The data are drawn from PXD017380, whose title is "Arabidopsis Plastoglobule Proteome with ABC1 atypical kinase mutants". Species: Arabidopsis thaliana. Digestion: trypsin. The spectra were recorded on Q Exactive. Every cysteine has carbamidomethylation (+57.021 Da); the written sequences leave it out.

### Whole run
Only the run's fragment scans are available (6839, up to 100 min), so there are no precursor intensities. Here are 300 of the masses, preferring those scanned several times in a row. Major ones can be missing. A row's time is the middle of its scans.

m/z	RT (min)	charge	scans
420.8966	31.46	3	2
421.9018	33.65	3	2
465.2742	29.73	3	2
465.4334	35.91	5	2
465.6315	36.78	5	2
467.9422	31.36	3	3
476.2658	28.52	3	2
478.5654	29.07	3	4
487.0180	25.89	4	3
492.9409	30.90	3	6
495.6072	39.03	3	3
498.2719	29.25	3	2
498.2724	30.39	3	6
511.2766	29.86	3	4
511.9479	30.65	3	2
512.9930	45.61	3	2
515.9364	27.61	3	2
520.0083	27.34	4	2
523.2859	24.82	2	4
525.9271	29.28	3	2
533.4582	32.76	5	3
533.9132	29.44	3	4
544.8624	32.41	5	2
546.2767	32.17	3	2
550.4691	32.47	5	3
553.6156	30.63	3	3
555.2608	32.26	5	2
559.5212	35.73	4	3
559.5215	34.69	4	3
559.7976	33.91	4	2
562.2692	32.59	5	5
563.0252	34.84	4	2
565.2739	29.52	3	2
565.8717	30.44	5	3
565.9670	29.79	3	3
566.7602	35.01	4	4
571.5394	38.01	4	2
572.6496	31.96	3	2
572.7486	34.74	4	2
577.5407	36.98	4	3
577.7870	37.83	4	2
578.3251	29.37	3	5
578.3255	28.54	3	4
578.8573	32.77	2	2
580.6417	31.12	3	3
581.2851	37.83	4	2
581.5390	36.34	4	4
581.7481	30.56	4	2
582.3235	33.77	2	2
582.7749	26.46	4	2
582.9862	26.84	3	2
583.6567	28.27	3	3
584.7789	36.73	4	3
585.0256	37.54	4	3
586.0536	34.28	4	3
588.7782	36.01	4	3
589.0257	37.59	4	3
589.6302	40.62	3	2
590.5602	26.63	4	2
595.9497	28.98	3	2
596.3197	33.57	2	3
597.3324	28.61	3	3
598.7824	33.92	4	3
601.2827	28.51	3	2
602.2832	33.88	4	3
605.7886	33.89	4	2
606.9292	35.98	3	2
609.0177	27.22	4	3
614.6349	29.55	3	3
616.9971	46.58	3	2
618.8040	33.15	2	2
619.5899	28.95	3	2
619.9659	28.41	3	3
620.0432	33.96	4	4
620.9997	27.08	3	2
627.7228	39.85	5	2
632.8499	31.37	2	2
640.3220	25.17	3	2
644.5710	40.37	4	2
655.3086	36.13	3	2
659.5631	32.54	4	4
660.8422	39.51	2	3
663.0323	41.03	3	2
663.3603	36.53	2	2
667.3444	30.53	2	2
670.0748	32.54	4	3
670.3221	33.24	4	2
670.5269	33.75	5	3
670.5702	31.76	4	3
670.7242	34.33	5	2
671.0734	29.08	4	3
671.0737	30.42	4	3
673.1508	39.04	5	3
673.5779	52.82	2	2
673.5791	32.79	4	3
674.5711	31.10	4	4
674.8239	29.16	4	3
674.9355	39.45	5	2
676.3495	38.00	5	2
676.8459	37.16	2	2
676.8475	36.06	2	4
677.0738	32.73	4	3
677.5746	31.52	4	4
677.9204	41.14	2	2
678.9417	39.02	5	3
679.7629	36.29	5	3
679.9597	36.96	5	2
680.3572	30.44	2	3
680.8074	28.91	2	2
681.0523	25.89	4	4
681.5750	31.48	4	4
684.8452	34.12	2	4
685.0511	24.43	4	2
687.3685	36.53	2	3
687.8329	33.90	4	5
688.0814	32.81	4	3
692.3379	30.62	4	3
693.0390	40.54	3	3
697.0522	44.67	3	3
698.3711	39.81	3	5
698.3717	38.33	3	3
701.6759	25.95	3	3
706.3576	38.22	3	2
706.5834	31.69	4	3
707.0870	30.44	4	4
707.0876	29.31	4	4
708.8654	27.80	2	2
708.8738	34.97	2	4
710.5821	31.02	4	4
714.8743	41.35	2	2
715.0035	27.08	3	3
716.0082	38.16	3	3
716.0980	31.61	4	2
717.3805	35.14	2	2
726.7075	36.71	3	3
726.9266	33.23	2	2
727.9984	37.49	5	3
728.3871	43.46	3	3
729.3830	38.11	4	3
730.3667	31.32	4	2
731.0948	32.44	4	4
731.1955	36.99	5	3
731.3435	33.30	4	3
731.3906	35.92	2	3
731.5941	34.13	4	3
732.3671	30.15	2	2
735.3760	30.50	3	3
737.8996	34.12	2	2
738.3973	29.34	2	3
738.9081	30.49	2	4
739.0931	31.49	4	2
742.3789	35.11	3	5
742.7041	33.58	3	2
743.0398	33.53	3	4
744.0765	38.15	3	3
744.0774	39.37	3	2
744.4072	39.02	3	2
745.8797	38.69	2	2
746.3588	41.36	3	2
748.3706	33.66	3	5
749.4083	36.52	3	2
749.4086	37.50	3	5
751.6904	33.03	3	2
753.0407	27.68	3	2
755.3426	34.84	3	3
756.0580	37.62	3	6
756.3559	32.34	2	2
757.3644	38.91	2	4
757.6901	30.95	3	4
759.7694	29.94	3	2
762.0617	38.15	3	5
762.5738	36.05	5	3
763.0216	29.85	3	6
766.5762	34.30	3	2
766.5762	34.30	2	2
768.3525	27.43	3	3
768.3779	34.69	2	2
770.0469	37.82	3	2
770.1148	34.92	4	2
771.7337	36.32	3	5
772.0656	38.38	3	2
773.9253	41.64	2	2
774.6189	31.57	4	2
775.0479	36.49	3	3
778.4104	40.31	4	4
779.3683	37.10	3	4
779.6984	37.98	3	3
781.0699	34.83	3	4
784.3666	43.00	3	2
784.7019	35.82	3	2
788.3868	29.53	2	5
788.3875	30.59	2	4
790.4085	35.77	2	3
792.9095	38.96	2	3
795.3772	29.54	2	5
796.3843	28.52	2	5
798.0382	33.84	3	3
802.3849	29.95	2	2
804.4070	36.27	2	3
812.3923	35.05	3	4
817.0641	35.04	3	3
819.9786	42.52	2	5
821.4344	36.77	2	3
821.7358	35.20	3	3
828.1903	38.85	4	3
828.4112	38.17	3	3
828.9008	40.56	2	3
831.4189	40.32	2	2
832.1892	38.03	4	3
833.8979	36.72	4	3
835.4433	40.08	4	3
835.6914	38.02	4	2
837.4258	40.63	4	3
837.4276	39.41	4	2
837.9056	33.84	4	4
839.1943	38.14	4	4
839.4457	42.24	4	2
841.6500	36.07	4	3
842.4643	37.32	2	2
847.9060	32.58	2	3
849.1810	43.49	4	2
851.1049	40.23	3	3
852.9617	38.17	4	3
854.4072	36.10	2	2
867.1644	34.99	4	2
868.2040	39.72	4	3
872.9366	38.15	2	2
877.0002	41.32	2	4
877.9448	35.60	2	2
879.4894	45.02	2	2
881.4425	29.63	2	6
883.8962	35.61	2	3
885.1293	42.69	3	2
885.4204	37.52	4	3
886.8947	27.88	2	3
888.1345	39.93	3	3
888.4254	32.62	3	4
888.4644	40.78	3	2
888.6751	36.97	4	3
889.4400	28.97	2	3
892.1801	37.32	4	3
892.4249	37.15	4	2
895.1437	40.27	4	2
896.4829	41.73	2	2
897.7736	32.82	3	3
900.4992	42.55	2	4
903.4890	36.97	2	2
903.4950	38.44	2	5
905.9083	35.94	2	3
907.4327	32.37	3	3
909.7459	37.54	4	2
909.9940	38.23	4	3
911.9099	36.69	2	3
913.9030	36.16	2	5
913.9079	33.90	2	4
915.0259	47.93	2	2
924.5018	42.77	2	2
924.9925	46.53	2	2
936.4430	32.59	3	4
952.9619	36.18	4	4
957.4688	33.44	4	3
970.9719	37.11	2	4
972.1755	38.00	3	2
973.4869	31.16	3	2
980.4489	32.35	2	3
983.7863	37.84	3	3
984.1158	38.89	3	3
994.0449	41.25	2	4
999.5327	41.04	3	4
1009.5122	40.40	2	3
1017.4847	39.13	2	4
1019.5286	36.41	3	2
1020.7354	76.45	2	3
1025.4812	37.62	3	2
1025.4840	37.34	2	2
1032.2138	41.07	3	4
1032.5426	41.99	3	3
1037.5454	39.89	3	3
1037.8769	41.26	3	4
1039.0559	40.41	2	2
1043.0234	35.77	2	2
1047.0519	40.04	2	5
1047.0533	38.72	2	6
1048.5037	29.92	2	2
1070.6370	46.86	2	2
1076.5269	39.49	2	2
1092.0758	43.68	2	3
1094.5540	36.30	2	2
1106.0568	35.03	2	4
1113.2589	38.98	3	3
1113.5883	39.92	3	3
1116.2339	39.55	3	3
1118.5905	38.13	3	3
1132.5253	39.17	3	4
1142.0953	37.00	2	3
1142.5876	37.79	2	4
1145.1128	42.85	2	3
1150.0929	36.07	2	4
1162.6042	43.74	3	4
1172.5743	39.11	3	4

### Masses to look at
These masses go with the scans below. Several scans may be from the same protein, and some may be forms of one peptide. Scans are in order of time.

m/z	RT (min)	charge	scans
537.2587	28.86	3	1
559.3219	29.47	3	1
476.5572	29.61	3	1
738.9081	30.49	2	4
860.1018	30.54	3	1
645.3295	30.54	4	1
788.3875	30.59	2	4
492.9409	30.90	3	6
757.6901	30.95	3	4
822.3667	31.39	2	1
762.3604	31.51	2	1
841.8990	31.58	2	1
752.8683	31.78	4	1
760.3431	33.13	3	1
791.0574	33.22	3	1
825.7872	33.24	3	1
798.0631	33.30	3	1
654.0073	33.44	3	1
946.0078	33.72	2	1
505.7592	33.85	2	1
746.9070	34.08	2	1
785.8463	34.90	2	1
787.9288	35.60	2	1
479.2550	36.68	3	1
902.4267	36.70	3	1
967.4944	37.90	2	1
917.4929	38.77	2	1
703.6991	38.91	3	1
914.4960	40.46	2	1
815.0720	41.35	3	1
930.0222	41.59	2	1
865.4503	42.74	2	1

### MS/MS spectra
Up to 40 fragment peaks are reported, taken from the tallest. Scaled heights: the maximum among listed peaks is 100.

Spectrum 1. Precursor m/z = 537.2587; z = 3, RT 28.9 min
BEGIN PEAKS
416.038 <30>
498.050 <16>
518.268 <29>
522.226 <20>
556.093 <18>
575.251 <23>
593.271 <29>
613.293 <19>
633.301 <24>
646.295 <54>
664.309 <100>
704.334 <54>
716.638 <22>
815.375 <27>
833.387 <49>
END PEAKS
Best candidate: HTPEGAALEADWNAK
Probability correct: 99%
Assigned peaks:
518.268 y4
522.226 b5
575.251 b6-H2O
593.271 b6
633.301 y5
646.295 b7-H2O
664.309 b7
704.334 y6
815.375 y7-H2O
833.387 y7

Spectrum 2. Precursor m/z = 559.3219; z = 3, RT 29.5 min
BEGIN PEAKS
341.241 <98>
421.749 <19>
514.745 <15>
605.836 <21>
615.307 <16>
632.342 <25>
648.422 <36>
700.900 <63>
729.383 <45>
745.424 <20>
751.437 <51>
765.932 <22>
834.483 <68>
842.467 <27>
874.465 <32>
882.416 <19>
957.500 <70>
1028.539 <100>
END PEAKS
Best candidate: RALPPLADLARPEEK
Probability correct: 90%
Assigned peaks:
648.422 b6
700.900 b13++
729.383 y6
834.483 b8
842.467 y7
957.500 y8
1028.539 y9

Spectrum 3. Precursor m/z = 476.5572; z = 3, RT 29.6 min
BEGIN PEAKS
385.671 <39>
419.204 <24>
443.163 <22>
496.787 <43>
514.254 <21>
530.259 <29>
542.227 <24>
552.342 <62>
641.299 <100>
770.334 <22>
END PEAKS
Best candidate: FRDVVEQYYGK plus an aluminium ion in place of three protons (+23.958 Da), site not determined
Probability correct: 90%
Assigned peaks:
385.671 b6++
443.163 b3
530.259 y4
542.227 b4
641.299 b5
770.334 b6

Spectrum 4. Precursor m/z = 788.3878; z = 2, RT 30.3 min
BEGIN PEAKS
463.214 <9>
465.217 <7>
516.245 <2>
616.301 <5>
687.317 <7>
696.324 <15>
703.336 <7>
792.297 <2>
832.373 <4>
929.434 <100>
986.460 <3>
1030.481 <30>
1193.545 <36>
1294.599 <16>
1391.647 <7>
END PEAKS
Best candidate: ALPTYTPESPGDATR
Probability correct: 99%
Assigned peaks:
465.217 y9++
616.301 y6
687.317 y13-H2O++
696.324 y13++
703.336 y7
832.373 y8
929.434 y9
1030.481 y10
1193.545 y11
1294.599 y12
1391.647 y13

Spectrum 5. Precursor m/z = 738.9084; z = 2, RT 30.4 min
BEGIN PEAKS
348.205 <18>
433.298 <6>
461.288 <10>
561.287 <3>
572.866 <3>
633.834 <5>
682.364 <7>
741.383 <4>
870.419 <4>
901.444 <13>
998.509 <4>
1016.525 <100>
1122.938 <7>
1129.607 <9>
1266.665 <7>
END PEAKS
Best candidate: LPHLPGTSIEGVEK
Probability correct: 90%
Assigned peaks:
348.205 b3
461.288 b4
561.287 y5
633.834 y12++
682.364 y13++
998.509 y10-H2O
1016.525 y10
1129.607 y11
1266.665 y12

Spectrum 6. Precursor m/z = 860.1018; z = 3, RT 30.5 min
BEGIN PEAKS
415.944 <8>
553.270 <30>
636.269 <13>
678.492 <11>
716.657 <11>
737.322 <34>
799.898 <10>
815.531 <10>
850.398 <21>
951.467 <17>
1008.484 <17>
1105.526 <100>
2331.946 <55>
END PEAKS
Best candidate: KPILLIHGEEDNNPGTLTMQSDR
Probability correct: 90%
Assigned peaks:
553.270 y10++
636.269 y5
678.492 b6
737.322 y6
850.398 y7
951.467 y8
1008.484 y9
1105.526 y10

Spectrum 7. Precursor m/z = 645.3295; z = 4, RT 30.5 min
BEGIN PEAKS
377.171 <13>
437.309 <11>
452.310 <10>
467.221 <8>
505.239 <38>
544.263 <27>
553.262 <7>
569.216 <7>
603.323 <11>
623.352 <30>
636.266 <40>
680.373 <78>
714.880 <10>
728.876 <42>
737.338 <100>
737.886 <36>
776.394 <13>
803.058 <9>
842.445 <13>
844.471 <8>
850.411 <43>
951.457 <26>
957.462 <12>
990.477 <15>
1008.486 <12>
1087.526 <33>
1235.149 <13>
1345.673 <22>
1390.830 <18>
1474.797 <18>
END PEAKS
The same neutral mass as scan 6, at another charge and at about the same time. Shared peaks include that scan's y5, y6, y7, y8, y9 and y10++.
Best candidate: KPILLIHGEEDNNPGTLTMQSDR
Probability correct: 90%
Assigned peaks:
377.171 y3
467.221 y8-H2O++
505.239 y4
544.263 y10-H2O++
553.262 y10++
623.352 b11++
636.266 y5
680.373 b12++
728.876 b13-NH3++
737.338 y6
850.411 y7
951.457 y8
990.477 y9-H2O
1008.486 y9
1087.526 y10-H2O

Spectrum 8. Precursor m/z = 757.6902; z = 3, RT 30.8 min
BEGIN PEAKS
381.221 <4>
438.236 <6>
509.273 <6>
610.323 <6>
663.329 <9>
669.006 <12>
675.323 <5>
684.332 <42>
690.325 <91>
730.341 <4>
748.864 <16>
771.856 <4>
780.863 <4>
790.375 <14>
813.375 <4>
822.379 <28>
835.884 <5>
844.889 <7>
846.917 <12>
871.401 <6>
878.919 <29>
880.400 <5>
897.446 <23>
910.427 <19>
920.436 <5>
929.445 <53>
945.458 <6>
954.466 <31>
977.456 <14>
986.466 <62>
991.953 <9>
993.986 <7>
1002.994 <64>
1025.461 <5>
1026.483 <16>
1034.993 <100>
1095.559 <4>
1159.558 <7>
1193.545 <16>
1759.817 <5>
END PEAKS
Best candidate: AMPNTLM[Oxidation]FRPADGNETAGAYK
Probability correct: 99%
Assigned peaks:
438.236 y4
509.273 y5
610.323 y6
675.323 y13++
748.864 y14++
790.375 y15-CH4SO++
813.375 y15-H2O++
822.379 y15++
846.917 y16-CH4SO++
878.919 y16++
897.446 y17-CH4SO++
910.427 y9
920.436 y17-H2O++
929.445 y17++
954.466 y18-CH4SO++
977.456 y18-H2O++
986.466 y18++
1002.994 y19-CH4SO++
1025.461 y10
1026.483 y19-NH3++
1034.993 y19++
1193.545 y12

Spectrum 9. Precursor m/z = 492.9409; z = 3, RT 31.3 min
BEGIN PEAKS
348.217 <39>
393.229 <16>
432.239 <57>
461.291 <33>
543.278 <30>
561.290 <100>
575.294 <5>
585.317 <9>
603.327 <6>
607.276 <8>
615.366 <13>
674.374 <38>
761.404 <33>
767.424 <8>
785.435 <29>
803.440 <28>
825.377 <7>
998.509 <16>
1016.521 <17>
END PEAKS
Same neutral mass as scan 5, at another charge. Recurring here: scan 5's b4, y5 and y10.
Best candidate: LPHLPGTSIEGVEK
Probability correct: 90%
Assigned peaks:
432.239 y4
461.291 b4
543.278 y5-H2O
561.290 y5
603.327 internal-PHLPGT
615.366 b6
674.374 y6
761.404 y7
785.435 b8-H2O
803.440 b8
998.509 y10-H2O
1016.521 y10

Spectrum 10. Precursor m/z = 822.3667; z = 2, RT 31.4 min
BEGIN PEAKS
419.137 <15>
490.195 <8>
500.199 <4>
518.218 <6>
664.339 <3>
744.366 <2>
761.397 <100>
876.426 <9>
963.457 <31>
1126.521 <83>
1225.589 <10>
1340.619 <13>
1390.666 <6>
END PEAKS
Best candidate: SSEDVYSDPGSTMLR
Probability correct: 99%
Assigned peaks:
419.137 b4
500.199 b5-H2O
664.339 y6
744.366 y7-NH3
761.397 y7
876.426 y8
963.457 y9
1126.521 y10
1225.589 y11
1340.619 y12

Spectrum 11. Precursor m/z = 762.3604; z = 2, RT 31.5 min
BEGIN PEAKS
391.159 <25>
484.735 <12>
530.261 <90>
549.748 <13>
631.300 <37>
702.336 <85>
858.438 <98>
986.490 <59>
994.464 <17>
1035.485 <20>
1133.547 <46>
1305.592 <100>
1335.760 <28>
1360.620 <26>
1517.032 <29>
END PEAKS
Best candidate: AFGDFQK[Formyl]ATPEER
Probability correct: 90%
Assigned peaks:
391.159 b4
484.735 y8-H2O++
530.261 y4
631.300 y5
702.336 y6
858.438 y7
986.490 y8
994.464 b9
1133.547 y9
1305.592 y11

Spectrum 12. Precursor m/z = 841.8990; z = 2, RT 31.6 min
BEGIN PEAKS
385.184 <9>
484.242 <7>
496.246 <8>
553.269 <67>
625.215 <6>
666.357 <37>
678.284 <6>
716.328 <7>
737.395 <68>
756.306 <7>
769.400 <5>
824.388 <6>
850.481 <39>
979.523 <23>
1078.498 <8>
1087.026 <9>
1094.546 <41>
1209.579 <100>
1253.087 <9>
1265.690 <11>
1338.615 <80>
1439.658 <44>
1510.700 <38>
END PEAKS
Best candidate: ATATEDDELAIGTGYR
Probability correct: 50%
Lower-ranked matches: ATATEDDELALGTGYR 50%
Assigned peaks (best match):
496.246 y4
553.269 y5
666.357 y6
737.395 y7
850.481 y8
979.523 y9
1094.546 y10
1209.579 y11
1338.615 y12
1439.658 y13
1510.700 y14

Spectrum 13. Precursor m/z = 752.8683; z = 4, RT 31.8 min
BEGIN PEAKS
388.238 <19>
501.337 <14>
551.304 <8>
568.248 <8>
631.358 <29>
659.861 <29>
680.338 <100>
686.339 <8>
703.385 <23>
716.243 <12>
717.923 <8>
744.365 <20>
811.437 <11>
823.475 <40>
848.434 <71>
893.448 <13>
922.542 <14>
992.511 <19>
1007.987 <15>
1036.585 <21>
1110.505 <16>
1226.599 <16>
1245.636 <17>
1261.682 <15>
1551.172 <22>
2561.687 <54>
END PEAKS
Best candidate: VHLSGGEPAFDNYDTSGPQNVNAHIGLAK
Probability correct: 90%
Assigned peaks:
501.337 y5
551.304 b6
631.358 y12++
659.861 y13++
680.338 b7
703.385 y14++
823.475 y8
848.434 b9
922.542 y9
1036.585 y10
1110.505 b11
1261.682 y12

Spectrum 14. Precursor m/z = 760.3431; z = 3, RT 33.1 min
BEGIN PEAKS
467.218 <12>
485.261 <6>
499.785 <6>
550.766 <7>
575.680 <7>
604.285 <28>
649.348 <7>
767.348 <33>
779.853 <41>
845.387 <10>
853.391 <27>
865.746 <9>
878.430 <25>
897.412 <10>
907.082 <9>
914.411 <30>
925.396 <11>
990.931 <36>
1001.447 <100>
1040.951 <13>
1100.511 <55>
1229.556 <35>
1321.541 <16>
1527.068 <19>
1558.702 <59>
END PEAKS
Best candidate: VTVNCFGGSQEVSFYHEYR
Probability correct: 99%
Assigned peaks:
467.218 y3
550.766 y8++
604.285 y4
767.348 y5
779.853 y13++
853.391 y14++
914.411 y6
1001.447 y7
1100.511 y8
1229.556 y9
1558.702 y13

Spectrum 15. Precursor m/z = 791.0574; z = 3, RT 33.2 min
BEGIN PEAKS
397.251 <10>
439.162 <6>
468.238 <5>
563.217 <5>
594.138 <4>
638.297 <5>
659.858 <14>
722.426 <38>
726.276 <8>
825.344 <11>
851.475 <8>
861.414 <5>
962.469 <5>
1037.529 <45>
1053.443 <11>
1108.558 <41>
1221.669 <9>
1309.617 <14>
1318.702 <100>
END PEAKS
Best candidate: DIVYM[Oxidation]QSAEPLAGEEPEVLHK
Probability correct: 90%
Assigned peaks:
397.251 y3
638.297 b5
659.858 y12++
722.426 y6
851.475 y7
1037.529 y9
1053.443 b9
1108.558 y10
1221.669 y11
1318.702 y12

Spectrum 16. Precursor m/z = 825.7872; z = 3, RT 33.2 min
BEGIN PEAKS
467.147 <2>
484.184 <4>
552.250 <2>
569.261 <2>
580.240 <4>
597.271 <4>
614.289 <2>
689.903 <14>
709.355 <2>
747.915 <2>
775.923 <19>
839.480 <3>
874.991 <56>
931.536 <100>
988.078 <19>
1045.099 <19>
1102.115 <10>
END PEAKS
Best candidate: GNTNNIIVVGDVANVRPTIQQPR
Probability correct: 90%
Assigned peaks:
484.184 b5-NH3
597.271 b6-NH3
614.289 b6
689.903 y12++
709.355 b7-H2O
775.923 y14++
839.480 y7
874.991 y16++
931.536 y17++
988.078 y18++
1045.099 y19++
1102.115 y20++

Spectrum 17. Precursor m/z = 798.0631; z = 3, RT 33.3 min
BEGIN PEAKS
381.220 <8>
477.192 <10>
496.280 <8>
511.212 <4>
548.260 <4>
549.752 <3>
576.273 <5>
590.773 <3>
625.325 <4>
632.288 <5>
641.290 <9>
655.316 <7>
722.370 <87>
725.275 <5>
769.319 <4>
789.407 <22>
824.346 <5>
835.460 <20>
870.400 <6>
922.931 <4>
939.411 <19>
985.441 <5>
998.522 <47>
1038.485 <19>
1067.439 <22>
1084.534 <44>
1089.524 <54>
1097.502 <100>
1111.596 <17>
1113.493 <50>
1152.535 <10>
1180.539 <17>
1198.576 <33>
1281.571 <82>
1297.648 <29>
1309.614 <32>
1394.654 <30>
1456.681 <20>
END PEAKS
Best candidate: TISGEQHGEVGGEIYLPESYVK
Probability correct: 99%
Assigned peaks:
496.280 y4
548.260 b11++
625.325 y5
632.288 b13-H2O++
641.290 b13++
722.370 y6
835.460 y7
939.411 b9
998.522 y8
1038.485 b10
1089.524 y20++
1111.596 y9
1152.535 b12
1281.571 b13
1297.648 y11
1394.654 b14

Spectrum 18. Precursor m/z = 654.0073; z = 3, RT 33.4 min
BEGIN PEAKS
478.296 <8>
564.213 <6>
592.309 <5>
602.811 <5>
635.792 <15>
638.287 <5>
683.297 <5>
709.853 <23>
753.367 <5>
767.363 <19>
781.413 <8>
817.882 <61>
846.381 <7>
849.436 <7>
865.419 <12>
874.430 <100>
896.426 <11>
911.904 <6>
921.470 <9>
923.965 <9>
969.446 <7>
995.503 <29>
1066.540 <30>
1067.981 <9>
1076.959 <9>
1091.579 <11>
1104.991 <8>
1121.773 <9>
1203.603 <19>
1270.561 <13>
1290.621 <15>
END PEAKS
Best candidate: IVLTDGASHAVDSSELAFK
Probability correct: 99%
Assigned peaks:
478.296 y4
709.853 y14++
767.363 y15++
781.413 y7
817.882 y16++
865.419 y17-H2O++
874.430 y17++
896.426 y8
923.965 y18++
995.503 y9
1066.540 y10
1203.603 y11
1290.621 y12

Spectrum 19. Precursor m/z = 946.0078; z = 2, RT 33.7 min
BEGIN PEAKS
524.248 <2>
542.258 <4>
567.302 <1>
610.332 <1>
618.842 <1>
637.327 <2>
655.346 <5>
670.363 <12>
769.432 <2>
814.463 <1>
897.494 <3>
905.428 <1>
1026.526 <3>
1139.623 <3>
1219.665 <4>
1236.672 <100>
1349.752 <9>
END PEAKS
Best candidate: GDLGAQIPLEQVPAAQQR
Probability correct: 90%
Assigned peaks:
524.248 b6-H2O
542.258 b6
610.332 y11-NH3++
618.842 y11++
637.327 b7-H2O
655.346 b7
670.363 y6
769.432 y7
897.494 y8
1026.526 y9
1139.623 y10
1219.665 y11-NH3
1236.672 y11
1349.752 y12

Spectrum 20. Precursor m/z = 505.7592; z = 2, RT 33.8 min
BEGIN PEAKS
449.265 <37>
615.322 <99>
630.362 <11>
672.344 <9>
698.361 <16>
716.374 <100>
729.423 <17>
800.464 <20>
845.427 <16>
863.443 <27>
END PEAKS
Best candidate: FFTPQGWK
Probability correct: 90%
Assigned peaks:
615.322 y5
698.361 y6-H2O
716.374 y6
845.427 y7-H2O
863.443 y7

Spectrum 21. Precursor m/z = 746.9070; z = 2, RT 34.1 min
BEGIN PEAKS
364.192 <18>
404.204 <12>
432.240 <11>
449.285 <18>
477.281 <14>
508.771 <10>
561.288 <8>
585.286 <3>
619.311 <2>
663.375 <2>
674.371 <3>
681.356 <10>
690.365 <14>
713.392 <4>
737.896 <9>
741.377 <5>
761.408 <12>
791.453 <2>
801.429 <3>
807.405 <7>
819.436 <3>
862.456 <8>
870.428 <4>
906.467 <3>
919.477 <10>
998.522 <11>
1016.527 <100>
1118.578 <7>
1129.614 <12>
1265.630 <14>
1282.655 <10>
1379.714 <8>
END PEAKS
Compared with scan 5, this peptide measures about 16.00 Da heavier. Shared peaks include that scan's y5, y10 and y11. Shifted by that mass, divided by the ion's charge: that scan's b4 to 477.281, y12 to 1282.655, y13++ to 690.365.
Best candidate: LPH[Oxidation]LPGTSIEGVEK
Probability correct: 70%
Assigned peaks:
364.192 b3
432.240 y4
449.285 a4
477.281 b4
508.771 y10++
561.288 y5
585.286 internal-PGTSIE
674.371 y6
681.356 y13-H2O++
690.365 y13++
737.896 precursor-H2O++
761.408 y7
801.429 b8-H2O
819.436 b8
862.456 y8
919.477 y9
998.522 y10-H2O
1016.527 y10
1118.578 b11
1129.614 y11
1265.630 y12-NH3
1282.655 y12
1379.714 y13

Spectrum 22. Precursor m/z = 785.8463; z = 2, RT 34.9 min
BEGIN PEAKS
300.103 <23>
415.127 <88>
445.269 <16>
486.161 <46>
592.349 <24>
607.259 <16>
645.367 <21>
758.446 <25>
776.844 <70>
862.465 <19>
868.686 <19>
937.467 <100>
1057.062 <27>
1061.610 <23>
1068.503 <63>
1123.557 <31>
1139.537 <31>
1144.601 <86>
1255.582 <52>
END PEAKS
Best candidate: QGMDAMSEEFNIAK
Probability correct: 90%
Assigned peaks:
300.103 b3-NH3
415.127 b4-NH3
445.269 y4
486.161 b5-NH3
592.349 y5
776.844 precursor-H2O++
937.467 y8
1068.503 y9
1139.537 y10

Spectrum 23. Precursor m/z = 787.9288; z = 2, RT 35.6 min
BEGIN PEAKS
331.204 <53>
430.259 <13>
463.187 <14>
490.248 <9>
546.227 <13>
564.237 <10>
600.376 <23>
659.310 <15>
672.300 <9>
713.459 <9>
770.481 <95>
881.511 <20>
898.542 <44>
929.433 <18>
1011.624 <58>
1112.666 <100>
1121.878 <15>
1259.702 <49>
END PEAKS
Best candidate: TDVM[Oxidation]TLQGLGLVSPK
Probability correct: 99%
Assigned peaks:
463.187 b4
546.227 b5-H2O
564.237 b5
600.376 y6
659.310 b6-H2O
713.459 y7
770.481 y8
881.511 y9-NH3
898.542 y9
1011.624 y10
1112.666 y11
1259.702 y12

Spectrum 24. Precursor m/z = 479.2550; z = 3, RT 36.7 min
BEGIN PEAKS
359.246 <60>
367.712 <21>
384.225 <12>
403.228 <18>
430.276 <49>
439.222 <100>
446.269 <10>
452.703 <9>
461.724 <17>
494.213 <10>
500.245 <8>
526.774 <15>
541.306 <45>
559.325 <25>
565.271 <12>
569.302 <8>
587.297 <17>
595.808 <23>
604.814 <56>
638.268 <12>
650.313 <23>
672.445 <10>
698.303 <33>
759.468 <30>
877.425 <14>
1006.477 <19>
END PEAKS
Best candidate: GGIGVIQIDEAALR plus an aluminium ion in place of three protons (+23.958 Da), site not determined
Probability correct: 40%
Assigned peaks:
384.225 b5
430.276 y4
526.774 y9++
541.306 y5-H2O
559.325 y5
595.808 y11-H2O++
604.814 y11++
698.303 y6
877.425 b9
1006.477 b10

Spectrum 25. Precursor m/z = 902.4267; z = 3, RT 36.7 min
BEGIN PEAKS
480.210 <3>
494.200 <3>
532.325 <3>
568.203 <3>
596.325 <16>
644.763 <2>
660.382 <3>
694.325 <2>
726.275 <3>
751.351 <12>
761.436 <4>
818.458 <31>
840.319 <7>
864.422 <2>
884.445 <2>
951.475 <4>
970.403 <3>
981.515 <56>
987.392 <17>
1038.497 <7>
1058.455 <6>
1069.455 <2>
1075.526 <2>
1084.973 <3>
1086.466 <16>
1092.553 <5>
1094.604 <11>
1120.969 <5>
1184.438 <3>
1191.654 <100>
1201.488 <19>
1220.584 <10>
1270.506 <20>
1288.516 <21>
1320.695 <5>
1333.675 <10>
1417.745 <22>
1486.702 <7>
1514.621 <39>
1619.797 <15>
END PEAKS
Best candidate: NDNSHGTNFVDSPEPIYGTQFLPR
Probability correct: 99%
Assigned peaks:
494.200 b9++
532.325 y4
568.203 b5
596.325 y10++
644.763 b12++
660.382 y5
726.275 b7
761.436 y6
818.458 y7
840.319 b8
981.515 y8
987.392 b9
1086.466 b10
1094.604 y9
1184.438 b11-NH3
1191.654 y10
1201.488 b11
1270.506 b12-H2O
1288.516 b12
1320.695 y11
1417.745 y12
1514.621 b14
1619.797 y14

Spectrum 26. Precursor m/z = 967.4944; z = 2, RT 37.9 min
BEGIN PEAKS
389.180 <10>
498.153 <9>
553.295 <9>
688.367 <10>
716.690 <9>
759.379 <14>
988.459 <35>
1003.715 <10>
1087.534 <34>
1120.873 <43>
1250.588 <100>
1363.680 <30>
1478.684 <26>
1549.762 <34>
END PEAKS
Best candidate: LASLADLYVNDAFGTAHR
Probability correct: 90%
Assigned peaks:
553.295 b6-H2O
759.379 y7
988.459 y9
1087.534 y10
1250.588 y11
1363.680 y12
1478.684 y13
1549.762 y14

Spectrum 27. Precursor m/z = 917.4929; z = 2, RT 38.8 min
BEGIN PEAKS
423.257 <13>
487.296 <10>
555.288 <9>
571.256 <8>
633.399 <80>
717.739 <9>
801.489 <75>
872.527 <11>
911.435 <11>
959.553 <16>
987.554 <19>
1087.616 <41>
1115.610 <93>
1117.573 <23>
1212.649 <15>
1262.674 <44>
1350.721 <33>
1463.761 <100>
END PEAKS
Best candidate: SIGINSFGAS[Formyl]APAPLLYK
Probability correct: 40%
Assigned peaks:
423.257 y3
487.296 internal-PLLY
633.399 y5
801.489 y7
872.527 y8
987.554 y9
1115.610 y11
1262.674 y12
1463.761 y14

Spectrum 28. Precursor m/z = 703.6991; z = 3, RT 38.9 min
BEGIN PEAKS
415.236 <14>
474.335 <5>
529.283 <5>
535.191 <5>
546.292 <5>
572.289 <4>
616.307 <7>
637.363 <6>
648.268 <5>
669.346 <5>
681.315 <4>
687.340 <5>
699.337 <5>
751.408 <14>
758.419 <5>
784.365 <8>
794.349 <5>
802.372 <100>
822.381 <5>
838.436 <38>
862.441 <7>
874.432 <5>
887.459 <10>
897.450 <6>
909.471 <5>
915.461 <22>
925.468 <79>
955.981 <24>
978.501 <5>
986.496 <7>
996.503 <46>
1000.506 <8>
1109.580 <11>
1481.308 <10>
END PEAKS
Best candidate: VVPGFLGGSADLASSNM[Dioxidation]TLLK
Probability correct: 40%
Assigned peaks:
415.236 internal-PGFL
474.335 y4
546.292 y10-H2O++
637.363 y5
751.408 y6
838.436 y7
925.468 y8
955.981 y19++
978.501 y9-H2O
996.503 y9
1000.506 b11
1109.580 y10

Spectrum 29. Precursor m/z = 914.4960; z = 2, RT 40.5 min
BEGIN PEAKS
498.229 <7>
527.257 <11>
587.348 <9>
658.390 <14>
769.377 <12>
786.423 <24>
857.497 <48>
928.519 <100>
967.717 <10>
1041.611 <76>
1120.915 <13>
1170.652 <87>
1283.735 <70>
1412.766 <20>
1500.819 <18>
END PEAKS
Best candidate: IGTGSELEIAAQAAEVLR
Probability correct: 90%
Assigned peaks:
587.348 y5
658.390 y6
769.377 b8-H2O
857.497 y8
928.519 y9
1041.611 y10
1170.652 y11
1283.735 y12
1412.766 y13

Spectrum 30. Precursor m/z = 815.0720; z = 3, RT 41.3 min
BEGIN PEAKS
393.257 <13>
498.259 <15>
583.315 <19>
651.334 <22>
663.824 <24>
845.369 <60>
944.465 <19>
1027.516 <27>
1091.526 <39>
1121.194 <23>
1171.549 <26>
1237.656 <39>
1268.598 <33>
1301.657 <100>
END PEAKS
Best candidate: AAGASWIQLDEPLFVM[Oxidation]DLEGHK
Probability correct: 60%
Assigned peaks:
583.315 y5
651.334 y11++
845.369 y7
944.465 y8
1091.526 y9
1237.656 y11-CH4SO
1301.657 y11

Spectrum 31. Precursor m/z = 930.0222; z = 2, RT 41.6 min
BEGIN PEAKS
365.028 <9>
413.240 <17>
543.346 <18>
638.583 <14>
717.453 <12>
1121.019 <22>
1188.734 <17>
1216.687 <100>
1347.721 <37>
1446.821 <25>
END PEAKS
Best candidate: GELIVMPYNVSLPVSLK
Probability correct: 90%
Assigned peaks:
413.240 b4
543.346 y5
1216.687 y11
1347.721 y12
1446.821 y13

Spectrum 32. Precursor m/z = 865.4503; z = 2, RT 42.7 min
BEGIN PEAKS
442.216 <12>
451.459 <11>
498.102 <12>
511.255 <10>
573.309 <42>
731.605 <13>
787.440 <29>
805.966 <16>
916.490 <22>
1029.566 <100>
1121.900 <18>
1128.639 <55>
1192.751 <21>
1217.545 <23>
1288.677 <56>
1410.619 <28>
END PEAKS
Best candidate: VDVQCVLETLGGGLGGR
Probability correct: 90%
Assigned peaks:
573.309 y7
787.440 y9
916.490 y10
1029.566 y11
1128.639 y12
1288.677 y13

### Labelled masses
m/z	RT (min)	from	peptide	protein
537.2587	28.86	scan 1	HTPEGAALEADWNAK	TKL-2
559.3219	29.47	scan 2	RALPPLADLARPEEK	GEP
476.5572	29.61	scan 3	FRDVVEQYYGK + an aluminium ion in place of three protons (+23.958 Da) (site open)	SIR
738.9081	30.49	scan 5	LPHLPGTSIEGVEK	TKL-1
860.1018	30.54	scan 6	KPILLIHGEEDNNPGTLTMQSDR	GEP
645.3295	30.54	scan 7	KPILLIHGEEDNNPGTLTMQSDR	GEP
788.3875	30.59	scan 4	ALPTYTPESPGDATR	TKL-1
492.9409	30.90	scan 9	LPHLPGTSIEGVEK	TKL-1
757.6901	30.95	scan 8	AMPNTLM[Oxidation]FRPADGNETAGAYK	TKL-1
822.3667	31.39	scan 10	SSEDVYSDPGSTMLR	GEP
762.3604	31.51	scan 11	AFGDFQK[Formyl]ATPEER	TKL-1
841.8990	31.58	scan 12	ATATEDDELAIGTGYR (I or L uncertain)	GEP
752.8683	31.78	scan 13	VHLSGGEPAFDNYDTSGPQNVNAHIGLAK	THIC
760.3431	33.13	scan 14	VTVNCFGGSQEVSFYHEYR	SS1
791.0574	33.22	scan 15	DIVYM[Oxidation]QSAEPLAGEEPEVLHK	GEP
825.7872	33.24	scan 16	GNTNNIIVVGDVANVRPTIQQPR	LSF1
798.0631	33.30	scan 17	TISGEQHGEVGGEIYLPESYVK	THIC
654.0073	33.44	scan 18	IVLTDGASHAVDSSELAFK	MEFG1 (or a close relative)
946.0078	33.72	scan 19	GDLGAQIPLEQVPAAQQR	PKP1
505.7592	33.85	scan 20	FFTPQGWK	LSF1
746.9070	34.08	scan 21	LPH[Oxidation]LPGTSIEGVEK (uncertain)	TKL-1, if the peptide is right
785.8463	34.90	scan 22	QGMDAMSEEFNIAK	THIC
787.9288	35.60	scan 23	TDVM[Oxidation]TLQGLGLVSPK	RFS6
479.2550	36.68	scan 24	GGIGVIQIDEAALR and an aluminium ion in place of three protons (+23.958 Da), position not fixed by the fragments (only a guess)	MS1 (or a close relative), if the peptide is right
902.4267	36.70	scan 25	NDNSHGTNFVDSPEPIYGTQFLPR	SIR
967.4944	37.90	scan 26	LASLADLYVNDAFGTAHR	PGK1 (or a close relative)
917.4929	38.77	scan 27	SIGINSFGAS[Formyl]APAPLLYK (only a guess)	TKL-1, if the peptide is right
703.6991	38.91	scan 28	VVPGFLGGSADLASSNM[Dioxidation]TLLK (only a guess)	TKL-1, if the peptide is right
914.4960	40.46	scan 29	IGTGSELEIAAQAAEVLR	TKL-1
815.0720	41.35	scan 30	AAGASWIQLDEPLFVM[Oxidation]DLEGHK (uncertain)	MS2, if the peptide is right
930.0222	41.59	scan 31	GELIVMPYNVSLPVSLK	RFS6
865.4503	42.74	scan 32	VDVQCVLETLGGGLGGR	RFS6

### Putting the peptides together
- Scans 2, 6, 7, 10, 12 and 15: 5 peptides of Probable glutamyl endopeptidase, chloroplastic (GEP, Q8VZF3). These scans cover residues 96-111, 144-158, 446-466, 515-529 and 844-866 of its 960 residues.
- Scans 3 and 25: 2 peptides of Assimilatory sulfite reductase (ferredoxin), chloroplastic (SIR, Q9LZ66). These scans cover residues 261-284 and 390-400 of its 642 residues.
- Scans 4, 5, 8, 9, 11 and 29: 5 peptides of Transketolase-1, chloroplastic (TKL-1, Q8RWV0). These scans cover residues 420-434, 468-480, 562-582, 601-614 and 633-650 of its 741 residues. Scans 21, 27 and 28 may belong here too.
- Scans 13, 17 and 22: 3 peptides of Phosphomethylpyrimidine synthase, chloroplastic (THIC, O82392). These scans cover residues 118-146, 604-617 and 619-640 of its 644 residues.
- Scans 16 and 20: 2 peptides of Phosphoglucan phosphatase LSF1, chloroplastic (LSF1, F4J117). These scans cover residues 215-222 and 528-550 of its 591 residues.
- Scans 23, 31 and 32: 3 peptides of Probable galactinol--sucrose galactosyltransferase 6 (RFS6, Q8RX87). These scans cover residues 345-359, 382-398 and 625-641 of its 749 residues.